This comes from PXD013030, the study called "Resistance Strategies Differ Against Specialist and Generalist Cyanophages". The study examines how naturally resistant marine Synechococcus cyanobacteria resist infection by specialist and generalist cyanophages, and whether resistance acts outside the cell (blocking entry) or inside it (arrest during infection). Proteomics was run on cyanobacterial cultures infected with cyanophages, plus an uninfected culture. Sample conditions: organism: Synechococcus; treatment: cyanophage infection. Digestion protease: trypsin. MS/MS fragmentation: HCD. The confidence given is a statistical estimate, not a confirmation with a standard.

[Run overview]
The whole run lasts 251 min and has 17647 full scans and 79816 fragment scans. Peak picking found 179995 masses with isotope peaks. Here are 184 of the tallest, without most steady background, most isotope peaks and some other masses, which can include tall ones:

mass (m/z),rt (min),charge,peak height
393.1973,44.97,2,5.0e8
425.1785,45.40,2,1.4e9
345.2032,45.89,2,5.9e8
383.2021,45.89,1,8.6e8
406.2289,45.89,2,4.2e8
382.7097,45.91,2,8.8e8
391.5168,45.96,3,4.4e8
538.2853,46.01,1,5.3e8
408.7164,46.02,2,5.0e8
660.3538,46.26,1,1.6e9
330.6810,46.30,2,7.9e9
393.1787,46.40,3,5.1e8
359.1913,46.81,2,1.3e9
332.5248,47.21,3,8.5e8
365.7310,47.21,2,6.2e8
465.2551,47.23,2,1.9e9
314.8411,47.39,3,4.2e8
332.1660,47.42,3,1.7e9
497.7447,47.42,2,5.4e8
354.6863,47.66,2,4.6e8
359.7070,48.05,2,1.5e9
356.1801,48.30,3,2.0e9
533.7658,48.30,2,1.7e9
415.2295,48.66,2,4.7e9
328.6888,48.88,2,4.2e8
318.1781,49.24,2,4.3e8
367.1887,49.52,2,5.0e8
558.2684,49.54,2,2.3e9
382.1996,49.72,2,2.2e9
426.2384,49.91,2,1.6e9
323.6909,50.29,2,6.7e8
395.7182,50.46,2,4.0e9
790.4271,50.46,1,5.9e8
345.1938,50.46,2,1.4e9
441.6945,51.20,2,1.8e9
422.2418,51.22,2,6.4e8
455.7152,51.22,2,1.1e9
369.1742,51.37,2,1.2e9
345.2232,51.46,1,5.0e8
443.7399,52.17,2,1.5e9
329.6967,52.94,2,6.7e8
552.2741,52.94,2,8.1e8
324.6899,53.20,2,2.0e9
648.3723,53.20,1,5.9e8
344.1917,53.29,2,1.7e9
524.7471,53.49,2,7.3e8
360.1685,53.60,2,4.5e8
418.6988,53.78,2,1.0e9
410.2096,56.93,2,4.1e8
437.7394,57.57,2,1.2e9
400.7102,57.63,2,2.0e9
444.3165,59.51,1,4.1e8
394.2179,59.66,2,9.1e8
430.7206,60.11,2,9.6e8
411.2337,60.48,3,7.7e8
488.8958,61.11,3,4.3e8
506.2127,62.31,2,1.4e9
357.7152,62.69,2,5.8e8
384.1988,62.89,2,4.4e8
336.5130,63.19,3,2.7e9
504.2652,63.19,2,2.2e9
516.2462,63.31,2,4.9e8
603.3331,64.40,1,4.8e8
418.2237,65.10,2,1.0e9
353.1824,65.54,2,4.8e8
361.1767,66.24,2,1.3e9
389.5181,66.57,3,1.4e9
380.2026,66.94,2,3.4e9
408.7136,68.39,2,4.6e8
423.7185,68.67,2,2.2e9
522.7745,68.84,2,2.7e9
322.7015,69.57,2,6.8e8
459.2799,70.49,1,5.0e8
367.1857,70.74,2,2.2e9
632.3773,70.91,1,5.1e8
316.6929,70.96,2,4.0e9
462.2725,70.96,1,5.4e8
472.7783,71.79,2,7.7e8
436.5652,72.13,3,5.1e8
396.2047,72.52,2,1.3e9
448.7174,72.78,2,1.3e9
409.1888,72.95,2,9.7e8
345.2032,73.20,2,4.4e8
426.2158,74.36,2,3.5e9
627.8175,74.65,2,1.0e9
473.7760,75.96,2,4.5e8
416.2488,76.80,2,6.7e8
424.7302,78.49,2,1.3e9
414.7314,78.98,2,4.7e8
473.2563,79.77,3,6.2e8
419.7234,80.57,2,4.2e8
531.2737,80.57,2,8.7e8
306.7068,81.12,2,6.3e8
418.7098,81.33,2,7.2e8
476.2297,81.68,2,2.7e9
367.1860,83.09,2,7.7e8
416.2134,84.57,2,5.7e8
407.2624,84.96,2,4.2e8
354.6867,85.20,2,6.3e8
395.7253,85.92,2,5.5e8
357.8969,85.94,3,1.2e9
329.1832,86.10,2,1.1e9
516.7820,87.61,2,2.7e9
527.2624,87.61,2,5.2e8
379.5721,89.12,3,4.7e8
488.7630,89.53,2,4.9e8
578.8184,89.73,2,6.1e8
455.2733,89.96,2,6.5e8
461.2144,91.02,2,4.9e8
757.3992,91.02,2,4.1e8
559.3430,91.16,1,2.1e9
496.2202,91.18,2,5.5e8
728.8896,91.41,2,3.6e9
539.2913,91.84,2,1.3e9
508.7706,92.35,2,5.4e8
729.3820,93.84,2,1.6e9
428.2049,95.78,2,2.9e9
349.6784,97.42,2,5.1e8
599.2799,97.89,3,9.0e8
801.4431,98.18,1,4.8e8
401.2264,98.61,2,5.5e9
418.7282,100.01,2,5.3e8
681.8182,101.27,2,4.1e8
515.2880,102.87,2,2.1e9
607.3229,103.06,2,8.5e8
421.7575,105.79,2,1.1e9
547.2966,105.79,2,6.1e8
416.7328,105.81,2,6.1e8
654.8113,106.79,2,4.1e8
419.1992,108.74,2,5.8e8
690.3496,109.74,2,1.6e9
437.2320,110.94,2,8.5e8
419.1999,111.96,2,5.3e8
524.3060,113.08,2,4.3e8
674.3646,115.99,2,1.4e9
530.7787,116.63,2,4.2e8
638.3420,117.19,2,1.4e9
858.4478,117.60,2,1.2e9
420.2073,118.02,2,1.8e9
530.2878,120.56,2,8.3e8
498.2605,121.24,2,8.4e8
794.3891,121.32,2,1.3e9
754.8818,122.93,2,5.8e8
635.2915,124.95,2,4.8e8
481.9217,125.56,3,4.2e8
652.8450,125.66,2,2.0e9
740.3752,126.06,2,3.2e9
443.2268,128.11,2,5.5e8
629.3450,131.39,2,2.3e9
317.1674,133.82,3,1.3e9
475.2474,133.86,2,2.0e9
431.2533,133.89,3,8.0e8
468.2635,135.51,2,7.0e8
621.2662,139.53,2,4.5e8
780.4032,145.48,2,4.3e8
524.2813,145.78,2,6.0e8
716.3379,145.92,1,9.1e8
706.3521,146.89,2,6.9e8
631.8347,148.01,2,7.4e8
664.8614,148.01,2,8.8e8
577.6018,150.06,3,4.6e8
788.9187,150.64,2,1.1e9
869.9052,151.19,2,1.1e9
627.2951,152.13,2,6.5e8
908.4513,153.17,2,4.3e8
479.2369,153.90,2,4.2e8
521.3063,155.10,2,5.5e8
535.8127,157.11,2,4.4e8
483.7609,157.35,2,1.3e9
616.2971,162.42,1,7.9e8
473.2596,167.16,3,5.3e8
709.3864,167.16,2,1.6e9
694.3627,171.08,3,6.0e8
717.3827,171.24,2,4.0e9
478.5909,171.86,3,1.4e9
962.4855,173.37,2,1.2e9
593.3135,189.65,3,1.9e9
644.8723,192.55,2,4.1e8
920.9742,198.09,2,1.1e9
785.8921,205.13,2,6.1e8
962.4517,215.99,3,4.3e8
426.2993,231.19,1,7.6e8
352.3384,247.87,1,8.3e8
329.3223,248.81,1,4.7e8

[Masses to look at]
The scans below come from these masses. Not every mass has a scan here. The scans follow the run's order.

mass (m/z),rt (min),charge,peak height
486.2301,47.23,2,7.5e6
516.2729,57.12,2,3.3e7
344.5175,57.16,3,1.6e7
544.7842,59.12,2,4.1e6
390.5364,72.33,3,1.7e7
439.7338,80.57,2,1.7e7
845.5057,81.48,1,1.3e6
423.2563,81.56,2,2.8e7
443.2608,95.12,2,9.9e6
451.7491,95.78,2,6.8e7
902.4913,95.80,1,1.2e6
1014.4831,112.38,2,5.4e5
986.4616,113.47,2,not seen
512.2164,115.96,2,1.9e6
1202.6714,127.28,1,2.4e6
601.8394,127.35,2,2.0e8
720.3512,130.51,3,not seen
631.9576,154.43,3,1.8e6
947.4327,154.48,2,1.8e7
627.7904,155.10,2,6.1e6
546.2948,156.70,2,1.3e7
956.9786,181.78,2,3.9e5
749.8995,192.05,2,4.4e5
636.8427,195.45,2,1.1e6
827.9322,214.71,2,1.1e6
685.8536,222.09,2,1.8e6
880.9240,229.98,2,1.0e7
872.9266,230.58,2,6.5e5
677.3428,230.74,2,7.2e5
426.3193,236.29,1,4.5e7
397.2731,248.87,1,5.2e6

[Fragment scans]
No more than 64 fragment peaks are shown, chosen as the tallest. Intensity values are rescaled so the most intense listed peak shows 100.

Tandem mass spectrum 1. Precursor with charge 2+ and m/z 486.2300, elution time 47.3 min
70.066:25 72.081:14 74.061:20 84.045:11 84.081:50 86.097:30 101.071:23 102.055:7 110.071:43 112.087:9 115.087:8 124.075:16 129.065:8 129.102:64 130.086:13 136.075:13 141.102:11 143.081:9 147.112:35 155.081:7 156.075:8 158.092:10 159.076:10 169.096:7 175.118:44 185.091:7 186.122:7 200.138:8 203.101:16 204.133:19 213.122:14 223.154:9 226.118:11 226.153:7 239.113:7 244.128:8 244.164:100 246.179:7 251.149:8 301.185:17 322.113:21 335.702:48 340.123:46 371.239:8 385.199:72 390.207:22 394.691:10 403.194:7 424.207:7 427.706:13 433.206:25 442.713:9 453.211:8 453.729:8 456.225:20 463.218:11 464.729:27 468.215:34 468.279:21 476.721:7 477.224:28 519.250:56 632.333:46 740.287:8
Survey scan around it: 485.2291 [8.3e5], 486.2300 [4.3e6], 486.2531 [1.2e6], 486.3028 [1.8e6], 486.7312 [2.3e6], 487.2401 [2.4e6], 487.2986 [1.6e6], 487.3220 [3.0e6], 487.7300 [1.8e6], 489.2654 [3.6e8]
Best hit: SDHIEAGSR - confident, 99%
Fragment assignments: {"y7++": 385.199, "y5+": 519.250, "b3+": 340.123, "y6+": 632.333, "y1+": 175.118, "imm H": 110.071, "imm L/I": 86.097, "precursor-H2O++": 477.224, "y4+": 390.207, "b3-H2O+": 322.113, "imm E-H2O": 84.045, "y1-NH3+": 158.092, "imm R-NH3": 112.087, "y8++": 442.713, "b4+": 453.211, "imm E": 102.055}

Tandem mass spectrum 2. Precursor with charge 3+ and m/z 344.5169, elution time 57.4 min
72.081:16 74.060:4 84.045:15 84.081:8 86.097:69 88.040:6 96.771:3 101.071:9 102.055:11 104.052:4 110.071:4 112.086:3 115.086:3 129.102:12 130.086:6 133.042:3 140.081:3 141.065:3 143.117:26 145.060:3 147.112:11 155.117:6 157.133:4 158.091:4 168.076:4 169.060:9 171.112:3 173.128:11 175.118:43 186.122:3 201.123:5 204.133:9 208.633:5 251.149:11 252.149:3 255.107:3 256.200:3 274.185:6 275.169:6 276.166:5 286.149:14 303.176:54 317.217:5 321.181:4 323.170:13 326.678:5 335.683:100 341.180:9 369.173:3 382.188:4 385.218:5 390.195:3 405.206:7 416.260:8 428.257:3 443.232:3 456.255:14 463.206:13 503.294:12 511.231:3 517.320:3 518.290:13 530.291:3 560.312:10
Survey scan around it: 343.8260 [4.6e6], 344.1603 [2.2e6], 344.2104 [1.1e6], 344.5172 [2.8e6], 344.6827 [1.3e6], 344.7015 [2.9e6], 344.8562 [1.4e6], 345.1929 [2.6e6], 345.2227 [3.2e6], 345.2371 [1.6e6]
Best hit: RVEALC[+57.0215]QR - confident, 98%
Fragment assignments: {"imm L/I": 86.097, "y2+": 303.176, "y1+": 175.118, "imm V": 72.081, "imm E-H2O": 84.045, "b4+": 456.255, "y2-NH3+": 286.149, "y3+": 463.206, "imm E": 102.055, "imm Q": 101.071, "b5-H2O++": 276.166, "b3+": 385.218, "y1-NH3+": 158.091, "a4+": 428.257, "imm C(cam)": 133.042, "imm R-NH3": 112.086}

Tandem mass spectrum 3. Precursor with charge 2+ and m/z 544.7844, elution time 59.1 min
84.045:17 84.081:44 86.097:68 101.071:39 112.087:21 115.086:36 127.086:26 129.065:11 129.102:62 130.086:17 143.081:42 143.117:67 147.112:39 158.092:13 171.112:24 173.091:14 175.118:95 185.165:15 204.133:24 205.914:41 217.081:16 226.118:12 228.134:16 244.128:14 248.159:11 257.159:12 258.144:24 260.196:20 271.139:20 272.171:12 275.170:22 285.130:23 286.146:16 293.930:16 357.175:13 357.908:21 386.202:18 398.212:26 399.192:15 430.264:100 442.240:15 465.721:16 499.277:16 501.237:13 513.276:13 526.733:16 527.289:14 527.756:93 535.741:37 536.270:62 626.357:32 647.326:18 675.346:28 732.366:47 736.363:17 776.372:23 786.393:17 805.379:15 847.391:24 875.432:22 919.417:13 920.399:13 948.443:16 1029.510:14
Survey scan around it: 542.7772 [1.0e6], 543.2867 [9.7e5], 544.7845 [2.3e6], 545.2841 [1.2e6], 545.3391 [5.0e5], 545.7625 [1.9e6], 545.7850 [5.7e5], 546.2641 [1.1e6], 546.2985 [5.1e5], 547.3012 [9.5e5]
Compared with scan 2, the neutral mass is about 57.03 Da heavier. Shared peaks include that scan's y1+. Shifted by that mass: scan 2's b3+ to 442.240, b4+ to 513.276.
Best hit: [+57.0215]-RVEALC[+57.0215]QR - leaning, 75%
Fragment assignments: {"y1+": 175.118, "imm L/I": 86.097, "precursor-NH3++": 536.270, "imm Q": 101.071, "b5+": 626.357, "y6+": 776.372, "y7+": 875.432, "imm R-NH3": 112.087, "y5+": 647.326, "b6+": 786.393, "imm E-H2O": 84.045, "y2-NH3+": 286.146, "b3+": 442.240, "y1-NH3+": 158.092, "b4+": 513.276}

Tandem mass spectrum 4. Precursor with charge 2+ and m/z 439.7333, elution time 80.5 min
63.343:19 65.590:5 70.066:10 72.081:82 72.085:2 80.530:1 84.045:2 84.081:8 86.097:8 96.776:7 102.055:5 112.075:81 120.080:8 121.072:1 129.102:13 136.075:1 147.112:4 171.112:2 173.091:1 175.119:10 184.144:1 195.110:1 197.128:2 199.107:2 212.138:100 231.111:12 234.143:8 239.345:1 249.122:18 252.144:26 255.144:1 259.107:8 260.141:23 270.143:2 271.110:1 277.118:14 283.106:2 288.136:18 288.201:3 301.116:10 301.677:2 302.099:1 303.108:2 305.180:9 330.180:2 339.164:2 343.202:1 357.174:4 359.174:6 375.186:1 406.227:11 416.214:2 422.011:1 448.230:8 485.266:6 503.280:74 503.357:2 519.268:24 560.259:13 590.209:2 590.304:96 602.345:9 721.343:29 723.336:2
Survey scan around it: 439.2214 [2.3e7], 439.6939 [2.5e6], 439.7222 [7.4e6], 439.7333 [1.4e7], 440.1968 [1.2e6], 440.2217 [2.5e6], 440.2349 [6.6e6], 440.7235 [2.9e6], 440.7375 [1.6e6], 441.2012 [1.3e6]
Best hit: EFVPTASK - confident, 99%
Fragment assignments: {"imm V": 72.081, "y5+": 503.280, "y5++": 252.144, "a2+": 249.122, "b2+": 277.118, "y1-H2O+": 129.102, "y4+": 406.227, "imm P": 70.066, "y6+": 602.345, "y3+": 305.180, "imm F": 120.080, "y2+": 234.143, "b2-H2O+": 259.107, "imm K-NH3": 84.081, "y5-H2O+": 485.266, "a1+": 102.055, "y1+": 147.112, "internal PTAS": 357.174, "internal PTA": 270.143, "y6++": 301.677, "imm E-H2O": 84.045}

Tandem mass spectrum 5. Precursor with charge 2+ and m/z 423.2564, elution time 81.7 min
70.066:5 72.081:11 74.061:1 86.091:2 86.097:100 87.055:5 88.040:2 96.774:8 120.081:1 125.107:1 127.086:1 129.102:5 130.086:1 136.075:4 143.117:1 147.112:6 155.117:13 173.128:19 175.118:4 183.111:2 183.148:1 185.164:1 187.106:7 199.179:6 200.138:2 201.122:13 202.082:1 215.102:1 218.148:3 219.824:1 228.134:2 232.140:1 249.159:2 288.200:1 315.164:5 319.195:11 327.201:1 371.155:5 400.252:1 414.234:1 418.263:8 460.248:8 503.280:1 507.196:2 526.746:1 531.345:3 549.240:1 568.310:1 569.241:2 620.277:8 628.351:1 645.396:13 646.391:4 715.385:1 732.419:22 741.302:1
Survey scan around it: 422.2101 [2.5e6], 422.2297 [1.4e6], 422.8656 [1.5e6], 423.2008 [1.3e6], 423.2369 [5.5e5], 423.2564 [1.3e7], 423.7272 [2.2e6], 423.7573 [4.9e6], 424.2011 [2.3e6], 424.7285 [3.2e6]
Best hit: LSNLVTAK - confident, 99%
Fragment assignments: {"imm L/I": 86.097, "y7+": 732.419, "a2+": 173.128, "b2+": 201.122, "imm V": 72.081, "y3+": 319.195, "y4+": 418.263, "y1+": 147.112, "b3+": 315.164, "imm N": 87.055, "y1-H2O+": 129.102, "y5+": 531.345, "y2+": 218.148, "b2-H2O+": 183.111, "internal NL": 228.134, "y2-H2O+": 200.138, "y4-H2O+": 400.252, "internal SNLV": 414.234, "y1-NH3+": 130.086, "imm T": 74.061, "internal SN": 202.082, "internal NLV": 327.201}

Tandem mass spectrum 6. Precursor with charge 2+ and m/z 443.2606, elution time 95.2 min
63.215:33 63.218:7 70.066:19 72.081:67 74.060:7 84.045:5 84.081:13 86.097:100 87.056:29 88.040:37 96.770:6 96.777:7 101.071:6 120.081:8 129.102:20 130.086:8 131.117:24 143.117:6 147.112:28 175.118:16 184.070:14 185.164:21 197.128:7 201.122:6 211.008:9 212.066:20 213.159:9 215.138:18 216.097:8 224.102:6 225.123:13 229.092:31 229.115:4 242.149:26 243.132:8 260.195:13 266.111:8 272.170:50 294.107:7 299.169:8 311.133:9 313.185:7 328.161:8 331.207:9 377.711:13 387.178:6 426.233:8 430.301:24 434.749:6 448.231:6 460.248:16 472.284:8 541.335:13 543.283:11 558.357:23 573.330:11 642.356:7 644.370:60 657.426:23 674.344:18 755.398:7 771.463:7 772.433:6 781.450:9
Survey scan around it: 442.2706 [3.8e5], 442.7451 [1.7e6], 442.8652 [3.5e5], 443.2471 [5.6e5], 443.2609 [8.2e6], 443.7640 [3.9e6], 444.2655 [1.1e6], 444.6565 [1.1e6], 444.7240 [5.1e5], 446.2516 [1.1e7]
Best hit: LQAIEGVR - confident, 99%
Fragment assignments: {"imm L/I": 86.097, "imm V": 72.081, "y6+": 644.370, "b2+": 242.149, "y1+": 175.118, "y4+": 460.248, "y7-H2O++": 377.711, "b2-NH3+": 225.123, "y5+": 573.330, "y3+": 331.207, "y7-NH3+": 755.398, "b3+": 313.185, "y7+": 772.433, "imm Q": 101.071, "precursor-NH3++": 434.749, "imm E-H2O": 84.045}

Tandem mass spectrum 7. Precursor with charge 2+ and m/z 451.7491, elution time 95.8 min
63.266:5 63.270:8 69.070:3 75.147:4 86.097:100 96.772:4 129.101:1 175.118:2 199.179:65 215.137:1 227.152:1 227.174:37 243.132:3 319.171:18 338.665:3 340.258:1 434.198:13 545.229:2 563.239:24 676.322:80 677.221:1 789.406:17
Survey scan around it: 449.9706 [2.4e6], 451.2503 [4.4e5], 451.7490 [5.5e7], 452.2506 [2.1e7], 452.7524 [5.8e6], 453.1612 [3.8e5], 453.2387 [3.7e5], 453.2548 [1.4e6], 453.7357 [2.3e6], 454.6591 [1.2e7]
Best hit: ILLEDGSR - confident, 99%
Fragment assignments: {"imm L/I": 86.097, "y6+": 676.322, "a2+": 199.179, "b2+": 227.174, "y5+": 563.239, "y3+": 319.171, "y7+": 789.406, "y4+": 434.198, "internal LE": 243.132, "y6++": 338.665, "y5-H2O+": 545.229, "y1+": 175.118, "internal LE-CO": 215.137, "b3+": 340.258}

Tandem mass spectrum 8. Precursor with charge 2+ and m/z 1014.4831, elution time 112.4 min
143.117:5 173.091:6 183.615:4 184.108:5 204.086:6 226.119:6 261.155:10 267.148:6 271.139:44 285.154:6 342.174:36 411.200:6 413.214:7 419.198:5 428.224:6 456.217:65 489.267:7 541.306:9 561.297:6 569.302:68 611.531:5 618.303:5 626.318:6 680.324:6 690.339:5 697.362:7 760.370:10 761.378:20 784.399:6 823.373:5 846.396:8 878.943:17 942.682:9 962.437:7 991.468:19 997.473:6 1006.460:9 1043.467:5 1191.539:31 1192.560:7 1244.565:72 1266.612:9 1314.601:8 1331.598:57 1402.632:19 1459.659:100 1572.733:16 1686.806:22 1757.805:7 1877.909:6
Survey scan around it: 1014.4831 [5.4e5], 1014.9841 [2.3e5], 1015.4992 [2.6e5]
Best hit: [+57.0215]-VNANIGASPNASDAAEEVNK - leaning, 70%
Fragment assignments: {"y15+": 1459.659, "y12+": 1244.565, "b5+": 569.302, "b4+": 456.217, "y13+": 1331.598, "b2+": 271.139, "b3+": 342.174, "y17+": 1686.806, "y14+": 1402.632, "y16+": 1572.733, "y7+": 760.370, "y2+": 261.155, "a5+": 541.306, "b7+": 697.362, "y18+": 1757.805, "y9+": 962.437, "internal NANI": 413.214, "y4+": 489.267, "b8+": 784.399, "b6+": 626.318, "a4+": 428.224, "internal NIG": 285.154, "b7-NH3+": 680.324, "y5+": 618.303}

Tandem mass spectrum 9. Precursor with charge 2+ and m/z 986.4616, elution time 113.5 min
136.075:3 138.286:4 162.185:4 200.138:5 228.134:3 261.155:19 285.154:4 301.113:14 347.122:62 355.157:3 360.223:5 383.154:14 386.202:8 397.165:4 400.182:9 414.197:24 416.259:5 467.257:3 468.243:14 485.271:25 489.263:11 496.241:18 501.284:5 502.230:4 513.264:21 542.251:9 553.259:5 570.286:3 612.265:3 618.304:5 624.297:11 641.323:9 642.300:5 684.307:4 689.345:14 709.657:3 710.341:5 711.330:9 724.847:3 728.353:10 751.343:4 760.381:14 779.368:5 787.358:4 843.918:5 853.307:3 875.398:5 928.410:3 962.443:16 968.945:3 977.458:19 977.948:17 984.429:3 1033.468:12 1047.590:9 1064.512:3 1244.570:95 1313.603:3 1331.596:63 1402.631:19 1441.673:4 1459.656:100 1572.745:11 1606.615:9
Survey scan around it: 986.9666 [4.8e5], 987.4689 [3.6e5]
Best hit: VN[+0.9840]ANIGASPNASDAAEEVNK - tentative, 60% / VNAN[+0.9840]IGASPNASDAAEEVNK - tentative, 40%
Fragment assignments for the first candidate: {"y15+": 1459.656, "y12+": 1244.570, "y13+": 1331.596, "a5+": 485.271, "internal N[+0.9840]ANI": 414.197, "b5+": 513.264, "precursor-H2O++": 977.458, "y2+": 261.155, "y14+": 1402.631, "b5-NH3+": 496.241, "precursor-NH3++": 977.948, "y9+": 962.443, "b4-NH3+": 383.154, "y7+": 760.381, "y6+": 689.345, "internal N[+0.9840]AN": 301.113, "y10+": 1033.468, "b7-NH3+": 624.297, "y4+": 489.263, "y16+": 1572.745, "b8+": 728.353, "b8-NH3+": 711.330, "b7+": 641.323, "b4+": 400.182, "b8-H2O+": 710.341, "y3+": 360.223, "y8+": 875.398, "b6-NH3+": 553.259, "internal NI-CO": 200.138, "y5+": 618.304, "internal NIG": 285.154, "y19-NH3++": 928.410, "internal NI": 228.134, "y13-H2O+": 1313.603, "b6+": 570.286}

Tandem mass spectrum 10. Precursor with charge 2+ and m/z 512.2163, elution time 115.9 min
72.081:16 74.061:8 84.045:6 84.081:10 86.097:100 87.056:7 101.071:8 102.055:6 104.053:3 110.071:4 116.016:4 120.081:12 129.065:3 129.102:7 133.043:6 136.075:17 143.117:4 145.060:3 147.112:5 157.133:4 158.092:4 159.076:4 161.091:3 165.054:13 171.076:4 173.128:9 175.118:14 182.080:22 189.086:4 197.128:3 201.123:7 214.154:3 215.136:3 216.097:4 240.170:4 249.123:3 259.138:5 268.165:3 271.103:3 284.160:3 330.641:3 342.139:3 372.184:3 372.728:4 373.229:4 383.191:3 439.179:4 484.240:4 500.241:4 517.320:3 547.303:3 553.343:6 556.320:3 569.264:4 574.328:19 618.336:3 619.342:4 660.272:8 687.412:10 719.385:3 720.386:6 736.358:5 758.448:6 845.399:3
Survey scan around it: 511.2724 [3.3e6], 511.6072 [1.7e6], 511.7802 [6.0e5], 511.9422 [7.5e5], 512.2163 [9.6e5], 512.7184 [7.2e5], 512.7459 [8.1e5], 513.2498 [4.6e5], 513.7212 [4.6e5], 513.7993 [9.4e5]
Best hit: no reliable match

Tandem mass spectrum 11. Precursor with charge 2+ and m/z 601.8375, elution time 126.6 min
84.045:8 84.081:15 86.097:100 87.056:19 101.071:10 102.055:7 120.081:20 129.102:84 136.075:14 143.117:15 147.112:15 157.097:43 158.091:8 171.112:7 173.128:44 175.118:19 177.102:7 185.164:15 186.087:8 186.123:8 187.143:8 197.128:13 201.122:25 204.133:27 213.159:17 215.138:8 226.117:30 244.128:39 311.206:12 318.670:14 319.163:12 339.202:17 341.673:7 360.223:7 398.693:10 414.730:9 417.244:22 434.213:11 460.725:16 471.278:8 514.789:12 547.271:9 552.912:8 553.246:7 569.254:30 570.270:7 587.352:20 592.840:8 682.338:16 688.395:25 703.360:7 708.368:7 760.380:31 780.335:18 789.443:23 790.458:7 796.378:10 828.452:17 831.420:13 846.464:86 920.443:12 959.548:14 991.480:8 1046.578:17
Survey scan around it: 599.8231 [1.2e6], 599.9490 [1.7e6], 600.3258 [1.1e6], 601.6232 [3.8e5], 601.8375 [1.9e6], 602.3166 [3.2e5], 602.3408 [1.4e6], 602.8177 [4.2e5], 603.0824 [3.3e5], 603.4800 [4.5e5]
Best hit: GVSLGTTGIGGVGK - confident, 99%
Fragment assignments: {"imm L/I": 86.097, "y10+": 846.464, "a2+": 129.102, "internal SL-CO": 173.128, "b2+": 157.097, "b3+": 244.128, "b3-H2O+": 226.117, "y2+": 204.133, "y8+": 688.395, "internal SL": 201.122, "y9+": 789.443, "y5+": 417.244, "y7+": 587.352, "y12+": 1046.578, "y10-H2O+": 828.452, "b4-H2O+": 339.202, "internal LG-CO": 143.117, "y1+": 147.112, "imm K-NH3": 84.081, "y11+": 959.548, "y12-H2O++": 514.789, "y10-H2O++": 414.730, "y2-H2O+": 186.123, "internal LG": 171.112, "y4+": 360.223}

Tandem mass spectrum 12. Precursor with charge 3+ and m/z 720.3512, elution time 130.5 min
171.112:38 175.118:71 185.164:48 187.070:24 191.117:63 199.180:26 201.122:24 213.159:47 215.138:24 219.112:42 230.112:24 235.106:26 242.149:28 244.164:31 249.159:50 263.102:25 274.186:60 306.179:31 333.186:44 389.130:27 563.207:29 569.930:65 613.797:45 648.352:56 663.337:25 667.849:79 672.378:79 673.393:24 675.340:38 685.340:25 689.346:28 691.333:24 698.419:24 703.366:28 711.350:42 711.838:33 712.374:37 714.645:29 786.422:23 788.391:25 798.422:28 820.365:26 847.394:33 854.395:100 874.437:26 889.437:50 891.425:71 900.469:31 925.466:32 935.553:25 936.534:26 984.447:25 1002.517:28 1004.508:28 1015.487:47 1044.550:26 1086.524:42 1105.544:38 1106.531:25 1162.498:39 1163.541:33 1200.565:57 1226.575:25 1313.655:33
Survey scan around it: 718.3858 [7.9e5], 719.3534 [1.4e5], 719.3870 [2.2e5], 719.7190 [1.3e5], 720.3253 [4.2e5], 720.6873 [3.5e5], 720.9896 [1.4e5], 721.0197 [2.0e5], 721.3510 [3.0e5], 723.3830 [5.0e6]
Best hit: FDDNAAVIINADNNPK[+114.0317]GTR - fairly confident, 90%
Fragment assignments: {"y5+": 672.378, "y1+": 175.118, "y10+": 1200.565, "y8+": 1015.487, "y3+": 333.186, "y9+": 1086.524, "y11+": 1313.655, "y7+": 900.469, "b5+": 563.207, "a2+": 235.106, "b18-NH3++": 984.447, "b2+": 263.102, "y6+": 786.422}

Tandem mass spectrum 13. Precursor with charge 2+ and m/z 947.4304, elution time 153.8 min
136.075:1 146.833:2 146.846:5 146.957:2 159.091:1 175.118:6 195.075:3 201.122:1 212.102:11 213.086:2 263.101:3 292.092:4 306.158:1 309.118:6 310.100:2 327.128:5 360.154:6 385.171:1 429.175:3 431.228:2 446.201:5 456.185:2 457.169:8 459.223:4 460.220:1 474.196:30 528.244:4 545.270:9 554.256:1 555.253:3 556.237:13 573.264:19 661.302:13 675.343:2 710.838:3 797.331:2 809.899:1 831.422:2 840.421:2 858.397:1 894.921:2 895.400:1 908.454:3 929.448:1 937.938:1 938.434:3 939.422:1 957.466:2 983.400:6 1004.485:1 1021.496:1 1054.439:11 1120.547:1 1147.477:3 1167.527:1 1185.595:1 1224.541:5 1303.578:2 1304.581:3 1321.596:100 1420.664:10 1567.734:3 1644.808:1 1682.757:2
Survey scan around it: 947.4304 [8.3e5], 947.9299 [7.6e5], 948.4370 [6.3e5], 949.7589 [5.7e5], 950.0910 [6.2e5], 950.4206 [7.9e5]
Best hit: NPDFVPGIAGENETYDR - confident, 99%
Fragment assignments: {"y12+": 1321.596, "b4+": 474.196, "b5+": 573.264, "b5-NH3+": 556.237, "y12++": 661.302, "b2+": 212.102, "y9+": 1054.439, "y13+": 1420.664, "a5+": 545.270, "b4-NH3+": 457.169, "y1+": 175.118, "internal PDF": 360.154, "b3-H2O+": 309.118, "y8+": 983.400, "b3+": 327.128, "y11+": 1224.541, "a4+": 446.201, "internal PDFV": 459.223, "internal DF": 263.101, "y14+": 1567.734, "y12-NH3+": 1304.581, "b5-H2O+": 555.253, "y13++": 710.838, "b2-NH3+": 195.075, "y6+": 797.331, "b4-H2O+": 456.185, "internal PD": 213.086, "b8+": 840.421, "b3-NH3+": 310.100, "y12-H2O+": 1303.578, "y15+": 1682.757, "y4+": 554.256, "y10+": 1167.527, "imm Y": 136.075}

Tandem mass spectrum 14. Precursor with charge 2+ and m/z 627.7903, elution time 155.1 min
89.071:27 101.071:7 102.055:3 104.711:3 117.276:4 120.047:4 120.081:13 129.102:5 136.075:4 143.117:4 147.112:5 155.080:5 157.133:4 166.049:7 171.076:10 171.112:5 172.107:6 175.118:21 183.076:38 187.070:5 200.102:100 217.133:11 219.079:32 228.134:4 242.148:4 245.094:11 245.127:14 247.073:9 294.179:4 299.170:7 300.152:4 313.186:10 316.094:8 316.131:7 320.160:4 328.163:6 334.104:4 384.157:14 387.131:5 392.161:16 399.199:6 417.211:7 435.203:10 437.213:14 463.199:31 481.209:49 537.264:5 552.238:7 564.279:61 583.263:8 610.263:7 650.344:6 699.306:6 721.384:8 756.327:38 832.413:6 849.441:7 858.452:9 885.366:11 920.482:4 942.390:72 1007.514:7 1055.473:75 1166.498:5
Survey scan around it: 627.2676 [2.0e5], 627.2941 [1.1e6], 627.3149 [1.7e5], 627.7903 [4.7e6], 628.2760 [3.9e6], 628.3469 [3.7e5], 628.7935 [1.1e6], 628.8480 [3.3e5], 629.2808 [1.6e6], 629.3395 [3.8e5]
Best hit: AQLGEGFDFDR - confident, 99%
Fragment assignments: {"b2+": 200.102, "y9+": 1055.473, "y8+": 942.390, "y6+": 756.327, "b2-NH3+": 183.076, "y1+": 175.118, "y3+": 437.213, "imm F": 120.081, "y7+": 885.366, "b3+": 313.186, "y10-H2O++": 583.263, "y4+": 552.238, "internal QLG": 299.170, "imm Q": 101.071, "y5+": 699.306, "a2+": 172.107, "internal GE": 187.070, "internal LG": 171.112, "y10-NH3+": 1166.498, "internal LGE": 300.152, "internal QL": 242.148, "internal LG-CO": 143.117, "imm E": 102.055}

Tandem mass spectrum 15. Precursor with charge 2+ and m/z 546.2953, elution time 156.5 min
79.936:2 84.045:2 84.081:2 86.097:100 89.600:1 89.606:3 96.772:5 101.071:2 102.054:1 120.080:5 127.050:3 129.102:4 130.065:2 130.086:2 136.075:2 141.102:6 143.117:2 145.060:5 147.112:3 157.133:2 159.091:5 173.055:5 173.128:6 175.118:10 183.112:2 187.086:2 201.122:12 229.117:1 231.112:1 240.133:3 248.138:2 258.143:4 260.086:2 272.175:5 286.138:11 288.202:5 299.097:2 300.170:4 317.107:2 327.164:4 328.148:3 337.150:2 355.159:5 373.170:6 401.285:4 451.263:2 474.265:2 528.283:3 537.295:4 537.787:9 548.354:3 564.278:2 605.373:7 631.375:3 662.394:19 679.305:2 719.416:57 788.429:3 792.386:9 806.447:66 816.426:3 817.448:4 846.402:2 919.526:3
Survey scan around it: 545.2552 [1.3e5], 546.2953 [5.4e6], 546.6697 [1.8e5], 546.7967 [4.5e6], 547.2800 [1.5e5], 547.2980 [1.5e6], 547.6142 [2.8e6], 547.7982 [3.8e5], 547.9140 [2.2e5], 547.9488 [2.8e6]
Best hit: GDLSGGGFLIR - confident, 99%
Fragment assignments: {"imm L/I": 86.097, "y8+": 806.447, "y7+": 719.416, "y6+": 662.394, "internal LS": 201.122, "b3+": 286.138, "y1+": 175.118, "y5+": 605.373, "internal LS-CO": 173.128, "b4+": 373.170, "b4-H2O+": 355.159, "imm F": 120.080, "a2+": 145.060, "b2+": 173.055, "y2+": 288.202, "a3+": 258.143, "y3+": 401.285, "y4+": 548.354, "y9+": 919.526, "y9-H2O++": 451.263, "internal LS-H2O": 183.112, "internal DL": 229.117}

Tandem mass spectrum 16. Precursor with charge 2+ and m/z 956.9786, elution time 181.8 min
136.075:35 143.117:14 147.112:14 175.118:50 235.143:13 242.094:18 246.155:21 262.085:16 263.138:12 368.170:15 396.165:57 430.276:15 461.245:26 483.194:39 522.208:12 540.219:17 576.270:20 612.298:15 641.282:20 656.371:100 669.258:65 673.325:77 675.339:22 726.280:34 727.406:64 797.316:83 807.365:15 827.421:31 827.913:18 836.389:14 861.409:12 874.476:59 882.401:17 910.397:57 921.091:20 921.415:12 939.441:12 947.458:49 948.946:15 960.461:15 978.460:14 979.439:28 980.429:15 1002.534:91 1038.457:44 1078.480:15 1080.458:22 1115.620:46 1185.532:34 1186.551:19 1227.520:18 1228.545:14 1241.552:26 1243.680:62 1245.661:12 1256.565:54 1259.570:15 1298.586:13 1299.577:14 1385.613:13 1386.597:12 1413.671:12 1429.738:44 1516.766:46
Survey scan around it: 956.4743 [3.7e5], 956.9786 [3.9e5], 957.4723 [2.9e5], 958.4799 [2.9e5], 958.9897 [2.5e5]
Best hit: no peptide assigned

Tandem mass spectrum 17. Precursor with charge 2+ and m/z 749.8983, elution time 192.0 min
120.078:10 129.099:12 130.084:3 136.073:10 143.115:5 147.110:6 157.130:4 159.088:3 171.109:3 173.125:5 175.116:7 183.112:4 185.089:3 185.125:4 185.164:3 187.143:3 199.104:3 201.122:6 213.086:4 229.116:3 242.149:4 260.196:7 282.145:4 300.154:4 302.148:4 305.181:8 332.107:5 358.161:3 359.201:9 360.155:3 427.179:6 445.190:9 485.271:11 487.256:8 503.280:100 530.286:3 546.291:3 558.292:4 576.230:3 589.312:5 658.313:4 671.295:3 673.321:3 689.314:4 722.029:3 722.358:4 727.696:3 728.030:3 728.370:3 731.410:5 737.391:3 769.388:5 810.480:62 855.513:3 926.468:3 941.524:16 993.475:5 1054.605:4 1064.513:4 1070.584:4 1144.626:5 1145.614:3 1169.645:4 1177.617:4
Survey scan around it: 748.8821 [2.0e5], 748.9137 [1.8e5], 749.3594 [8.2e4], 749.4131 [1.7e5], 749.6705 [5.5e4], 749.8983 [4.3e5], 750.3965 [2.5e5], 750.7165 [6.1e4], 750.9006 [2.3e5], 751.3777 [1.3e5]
Best hit: LSEDLMPLLQPSR - confident, 99%
Fragment assignments: {"y7+": 810.480, "y8+": 941.524, "b4+": 445.190, "y3+": 359.201, "y4+": 487.256, "y1+": 175.116, "b2+": 201.122, "b4-H2O+": 427.179, "internal SED": 332.107, "a2+": 173.125, "y9+": 1054.605, "y10+": 1169.645, "b2-H2O+": 183.112, "b6+": 689.314, "internal DLM": 360.155, "internal EDL": 358.161, "b6-H2O+": 671.295}

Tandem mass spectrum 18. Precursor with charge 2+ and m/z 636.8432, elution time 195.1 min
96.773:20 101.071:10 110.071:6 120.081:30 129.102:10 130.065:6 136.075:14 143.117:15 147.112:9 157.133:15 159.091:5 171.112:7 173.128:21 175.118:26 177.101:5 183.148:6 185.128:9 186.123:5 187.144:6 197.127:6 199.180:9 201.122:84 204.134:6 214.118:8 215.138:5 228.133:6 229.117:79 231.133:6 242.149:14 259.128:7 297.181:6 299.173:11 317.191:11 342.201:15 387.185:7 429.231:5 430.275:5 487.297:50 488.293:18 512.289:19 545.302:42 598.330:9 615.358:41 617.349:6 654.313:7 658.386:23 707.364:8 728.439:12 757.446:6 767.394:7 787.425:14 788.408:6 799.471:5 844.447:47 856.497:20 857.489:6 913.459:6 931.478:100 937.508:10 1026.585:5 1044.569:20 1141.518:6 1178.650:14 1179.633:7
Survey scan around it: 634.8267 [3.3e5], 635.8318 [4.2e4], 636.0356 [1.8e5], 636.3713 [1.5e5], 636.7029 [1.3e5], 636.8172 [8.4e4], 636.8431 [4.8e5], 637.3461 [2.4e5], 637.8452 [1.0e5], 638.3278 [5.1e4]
Best hit: DLLSGEIGALER - confident, 99%
Fragment assignments: {"y9+": 931.478, "a2+": 201.122, "b2+": 229.117, "y8+": 844.447, "y5+": 545.302, "y1+": 175.118, "y6+": 658.386, "y10+": 1044.569, "b3+": 342.201, "internal AL-CO": 157.133, "internal IG-CO": 143.117, "internal IGA": 242.149, "y7+": 787.425, "internal AL": 185.128, "b8-H2O+": 767.394, "internal IG": 171.112, "internal LSGE": 387.185, "b4+": 429.231}

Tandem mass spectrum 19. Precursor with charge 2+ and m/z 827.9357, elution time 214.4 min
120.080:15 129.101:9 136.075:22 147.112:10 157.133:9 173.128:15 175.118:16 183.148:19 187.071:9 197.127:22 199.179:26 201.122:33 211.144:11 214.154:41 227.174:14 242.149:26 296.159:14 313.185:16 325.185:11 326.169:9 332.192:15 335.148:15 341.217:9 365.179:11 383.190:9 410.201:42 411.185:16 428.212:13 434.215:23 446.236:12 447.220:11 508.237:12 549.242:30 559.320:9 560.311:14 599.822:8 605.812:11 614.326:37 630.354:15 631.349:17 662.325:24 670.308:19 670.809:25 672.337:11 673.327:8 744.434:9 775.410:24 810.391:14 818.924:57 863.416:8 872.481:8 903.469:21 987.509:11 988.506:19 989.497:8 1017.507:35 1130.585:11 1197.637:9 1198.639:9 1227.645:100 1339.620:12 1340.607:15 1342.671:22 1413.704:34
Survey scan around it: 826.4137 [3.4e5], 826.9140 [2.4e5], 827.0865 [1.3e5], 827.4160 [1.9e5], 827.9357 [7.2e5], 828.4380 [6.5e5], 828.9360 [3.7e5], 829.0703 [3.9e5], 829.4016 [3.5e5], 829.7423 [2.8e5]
Best hit: QLADPLNQLLDVC[+57.0215]R - confident, 99%
Fragment assignments: {"y10+": 1227.645, "precursor-H2O++": 818.924, "b4-H2O+": 410.201, "a2+": 214.154, "y10++": 614.326, "y8+": 1017.507, "y12+": 1413.704, "y4+": 549.242, "b2+": 242.149, "internal LL-CO": 199.179, "y6+": 775.410, "y5+": 662.325, "y3+": 434.215, "y11+": 1342.671, "y7+": 903.469, "internal PL-CO": 183.148, "b3+": 313.185, "y1+": 175.118, "b4-NH3+": 411.185, "y2+": 335.148, "internal LL": 227.174, "b3-NH3+": 296.159, "b4+": 428.212, "b5-NH3+": 508.237, "internal PL": 211.144, "y9+": 1130.585, "internal PLN": 325.185, "y10-NH3++": 605.812, "internal AD": 187.071, "internal DPL": 326.169, "b8-NH3+": 863.416}

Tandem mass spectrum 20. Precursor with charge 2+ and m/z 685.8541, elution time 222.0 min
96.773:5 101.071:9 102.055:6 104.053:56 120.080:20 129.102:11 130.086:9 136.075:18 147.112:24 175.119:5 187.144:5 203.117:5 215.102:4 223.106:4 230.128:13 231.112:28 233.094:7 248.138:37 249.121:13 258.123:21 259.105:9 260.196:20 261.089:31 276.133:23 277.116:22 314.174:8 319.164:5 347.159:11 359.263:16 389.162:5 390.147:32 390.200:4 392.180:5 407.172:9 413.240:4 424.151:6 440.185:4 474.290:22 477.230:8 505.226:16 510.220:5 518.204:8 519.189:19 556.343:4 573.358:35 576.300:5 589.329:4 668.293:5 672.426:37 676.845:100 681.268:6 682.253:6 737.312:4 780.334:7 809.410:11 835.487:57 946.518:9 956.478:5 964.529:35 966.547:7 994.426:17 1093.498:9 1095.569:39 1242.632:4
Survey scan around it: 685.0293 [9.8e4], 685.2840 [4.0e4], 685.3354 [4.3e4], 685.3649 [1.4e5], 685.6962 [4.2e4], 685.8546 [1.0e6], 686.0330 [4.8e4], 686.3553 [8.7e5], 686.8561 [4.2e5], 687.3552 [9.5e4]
Best hit: QFMEYVVDVLK - confident, 99%
Fragment assignments: {"precursor-H2O++": 676.845, "y7+": 835.487, "imm M": 104.053, "y9+": 1095.569, "y6+": 672.426, "a2+": 248.138, "y8+": 964.529, "y5+": 573.358, "b3-NH3+": 390.147, "internal ME": 261.089, "y1+": 147.112, "b2+": 276.133, "y4+": 474.290, "b2-H2O+": 258.123, "imm F": 120.080, "y2+": 260.196, "b4-NH3+": 519.189, "imm Y": 136.075, "b8-H2O+": 994.426, "y3+": 359.263, "y1-H2O+": 129.102, "b9-H2O+": 1093.498, "y1-NH3+": 130.086, "b3+": 407.172, "a1+": 101.071, "b2-NH3+": 259.105, "y8-H2O+": 946.518, "internal YVVD": 477.230, "b4-H2O+": 518.204, "b6-H2O+": 780.334, "internal ME-CO": 233.094, "b5-NH3+": 682.253, "internal MEY": 424.151, "imm E": 102.055, "b5-H2O+": 681.268, "internal EYV": 392.180, "b3-H2O+": 389.162, "y10+": 1242.632, "internal VD": 215.102, "internal VVDV": 413.240}

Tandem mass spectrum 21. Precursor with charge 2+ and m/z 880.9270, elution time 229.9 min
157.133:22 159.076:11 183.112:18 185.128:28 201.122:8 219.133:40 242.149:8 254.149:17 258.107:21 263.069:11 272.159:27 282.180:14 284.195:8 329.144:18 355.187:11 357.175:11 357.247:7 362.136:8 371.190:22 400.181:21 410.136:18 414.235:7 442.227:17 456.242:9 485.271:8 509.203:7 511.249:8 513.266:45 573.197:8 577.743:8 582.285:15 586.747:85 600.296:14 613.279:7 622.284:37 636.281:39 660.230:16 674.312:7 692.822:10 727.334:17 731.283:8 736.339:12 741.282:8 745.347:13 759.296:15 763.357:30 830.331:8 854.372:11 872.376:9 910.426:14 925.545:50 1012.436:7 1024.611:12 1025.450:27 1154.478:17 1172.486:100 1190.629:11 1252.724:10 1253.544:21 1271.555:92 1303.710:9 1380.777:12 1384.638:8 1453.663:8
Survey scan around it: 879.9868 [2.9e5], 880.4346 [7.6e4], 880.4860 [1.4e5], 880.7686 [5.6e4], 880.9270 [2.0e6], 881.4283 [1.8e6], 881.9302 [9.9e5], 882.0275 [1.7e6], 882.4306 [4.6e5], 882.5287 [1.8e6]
Best hit: IAGEAASYFDM[+15.9949]VISAIS - confident, 99%
Fragment assignments: {"b11+": 1172.486, "b12+": 1271.555, "b6+": 513.266, "y2+": 219.133, "b8+": 763.357, "b2+": 185.128, "b10+": 1025.450, "y3-H2O+": 272.159, "a2+": 157.133, "b4+": 371.190, "internal AGE": 258.107, "b12-H2O+": 1253.544, "internal FDM[+15.9949]": 410.136, "internal AGEA": 329.144, "b5+": 442.227, "b11-H2O+": 1154.478, "b7-H2O+": 582.285, "b7+": 600.296, "b9+": 910.426, "b8-H2O+": 745.347, "internal AS": 159.076, "internal DM[+15.9949]": 263.069, "a6+": 485.271, "b14-H2O+": 1453.663, "internal YFDM[+15.9949]": 573.197, "b13+": 1384.638, "y2-H2O+": 201.122, "internal DM[+15.9949]V": 362.136, "b3+": 242.149, "internal FDM[+15.9949]V": 509.203, "a5+": 414.235}

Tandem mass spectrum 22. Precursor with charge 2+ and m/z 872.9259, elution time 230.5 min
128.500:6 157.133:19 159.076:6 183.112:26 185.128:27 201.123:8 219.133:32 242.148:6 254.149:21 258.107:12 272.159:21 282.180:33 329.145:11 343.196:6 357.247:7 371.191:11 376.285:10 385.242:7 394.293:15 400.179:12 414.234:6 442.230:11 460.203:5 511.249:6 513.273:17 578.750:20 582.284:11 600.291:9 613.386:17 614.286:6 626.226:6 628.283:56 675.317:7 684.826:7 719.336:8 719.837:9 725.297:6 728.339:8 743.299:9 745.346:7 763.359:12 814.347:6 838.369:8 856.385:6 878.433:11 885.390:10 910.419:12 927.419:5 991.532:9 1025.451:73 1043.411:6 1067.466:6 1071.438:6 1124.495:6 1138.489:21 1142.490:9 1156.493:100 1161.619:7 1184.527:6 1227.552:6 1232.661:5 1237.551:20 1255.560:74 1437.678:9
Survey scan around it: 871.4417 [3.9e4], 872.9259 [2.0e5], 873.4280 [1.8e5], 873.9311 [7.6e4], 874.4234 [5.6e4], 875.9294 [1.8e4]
Against scan 21, this peptide measures about 16.00 Da lighter. The peaks in common include that scan's b3+, b4+, b5+, b7+, b8+, b9+, b10+ and y2+. Shifted by that mass: that scan's b11+ to 1156.493, b12+ to 1255.560.
Best hit: IAGEAASYFDMVISAIS - confident, 99%
Fragment assignments: {"b11+": 1156.493, "b12+": 1255.560, "b10+": 1025.451, "y2+": 219.133, "b2+": 185.128, "y3-H2O+": 272.159, "b11-H2O+": 1138.489, "b12-H2O+": 1237.551, "a2+": 157.133, "b8+": 763.359, "b9+": 910.419, "internal AGE": 258.107, "b4+": 371.191, "b7-H2O+": 582.284, "b5+": 442.230, "internal AGEA": 329.145, "b7+": 600.291, "b14-H2O+": 1437.678, "y2-H2O+": 201.123, "internal ISAI": 385.242, "b8-H2O+": 745.346, "b3+": 242.148, "internal AS": 159.076, "a5+": 414.234, "a4+": 343.196}

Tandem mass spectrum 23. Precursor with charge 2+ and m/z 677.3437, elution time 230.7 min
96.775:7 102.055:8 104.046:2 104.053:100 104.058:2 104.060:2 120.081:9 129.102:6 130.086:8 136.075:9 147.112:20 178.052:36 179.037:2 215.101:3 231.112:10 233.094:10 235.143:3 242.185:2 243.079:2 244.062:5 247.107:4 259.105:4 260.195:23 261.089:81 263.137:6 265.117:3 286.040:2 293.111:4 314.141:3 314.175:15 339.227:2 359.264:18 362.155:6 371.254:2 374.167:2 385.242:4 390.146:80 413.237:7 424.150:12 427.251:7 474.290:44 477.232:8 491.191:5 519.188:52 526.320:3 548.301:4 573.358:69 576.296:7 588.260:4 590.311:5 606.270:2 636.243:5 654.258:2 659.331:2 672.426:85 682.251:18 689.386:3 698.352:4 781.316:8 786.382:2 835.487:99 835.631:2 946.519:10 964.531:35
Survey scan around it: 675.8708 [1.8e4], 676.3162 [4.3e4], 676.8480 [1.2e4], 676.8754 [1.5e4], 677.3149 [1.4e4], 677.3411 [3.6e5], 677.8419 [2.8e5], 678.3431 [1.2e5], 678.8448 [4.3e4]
Compared with scan 20, this peptide measures about 17.02 Da lighter. Recurring here: that scan's y1+, y2+, y3+, y4+, y5+, y6+, y7+ and y8+. Moved by the same mass: that scan's b2+ to 259.105, b3+ to 390.146.
Best hit: [-17.0265]-QFMEYVVDVLK - confident, 99%
Fragment assignments: {"imm M": 104.053, "y7+": 835.487, "y6+": 672.426, "internal ME": 261.089, "b3+": 390.146, "y5+": 573.358, "b4+": 519.188, "y4+": 474.290, "y8+": 964.531, "y2+": 260.195, "y1+": 147.112, "y3+": 359.264, "b5+": 682.251, "internal MEY": 424.150, "y8-H2O+": 946.519, "a2+": 231.112, "internal ME-CO": 233.094, "imm F": 120.081, "imm Y": 136.075, "imm E": 102.055, "y1-NH3+": 130.086, "internal YVVD": 477.232, "b6+": 781.316, "internal VVDV": 413.237, "internal VDVL": 427.251, "y1-H2O+": 129.102, "internal YV": 263.137, "a3+": 362.155, "a4+": 491.191, "internal EY": 293.111, "b2+": 259.105, "internal VD": 215.101, "internal EY-CO": 265.117, "internal YV-CO": 235.143, "internal ME-H2O": 243.079, "a5+": 654.258, "y2-H2O+": 242.185}

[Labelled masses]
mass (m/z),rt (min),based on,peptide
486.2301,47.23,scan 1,SDHIEAGSR
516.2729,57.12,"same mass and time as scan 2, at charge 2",RVEALC[+57.0215]QR
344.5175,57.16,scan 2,RVEALC[+57.0215]QR
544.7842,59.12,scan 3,[+57.0215]-RVEALC[+57.0215]QR (uncertain)
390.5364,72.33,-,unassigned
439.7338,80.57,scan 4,EFVPTASK
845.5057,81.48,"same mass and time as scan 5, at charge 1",LSNLVTAK
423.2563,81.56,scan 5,LSNLVTAK
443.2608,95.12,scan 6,LQAIEGVR
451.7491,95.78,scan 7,ILLEDGSR
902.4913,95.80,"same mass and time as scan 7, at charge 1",ILLEDGSR
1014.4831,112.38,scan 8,[+57.0215]-VNANIGASPNASDAAEEVNK (uncertain)
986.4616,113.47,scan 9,VN[+0.9840]ANIGASPNASDAAEEVNK (site uncertain)
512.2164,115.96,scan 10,unassigned
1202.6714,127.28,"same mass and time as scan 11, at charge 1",GVSLGTTGIGGVGK
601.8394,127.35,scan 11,GVSLGTTGIGGVGK
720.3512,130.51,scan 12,FDDNAAVIINADNNPK[+114.0317]GTR
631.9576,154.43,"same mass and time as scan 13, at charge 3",NPDFVPGIAGENETYDR
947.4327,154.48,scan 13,NPDFVPGIAGENETYDR
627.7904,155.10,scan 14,AQLGEGFDFDR
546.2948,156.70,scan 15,GDLSGGGFLIR
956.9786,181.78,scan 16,unassigned
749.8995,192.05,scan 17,LSEDLMPLLQPSR
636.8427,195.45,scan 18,DLLSGEIGALER
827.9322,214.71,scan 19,QLADPLNQLLDVC[+57.0215]R
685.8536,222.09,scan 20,QFMEYVVDVLK
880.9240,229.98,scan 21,IAGEAASYFDM[+15.9949]VISAIS
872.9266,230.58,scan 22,IAGEAASYFDMVISAIS
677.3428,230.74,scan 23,[-17.0265]-QFMEYVVDVLK
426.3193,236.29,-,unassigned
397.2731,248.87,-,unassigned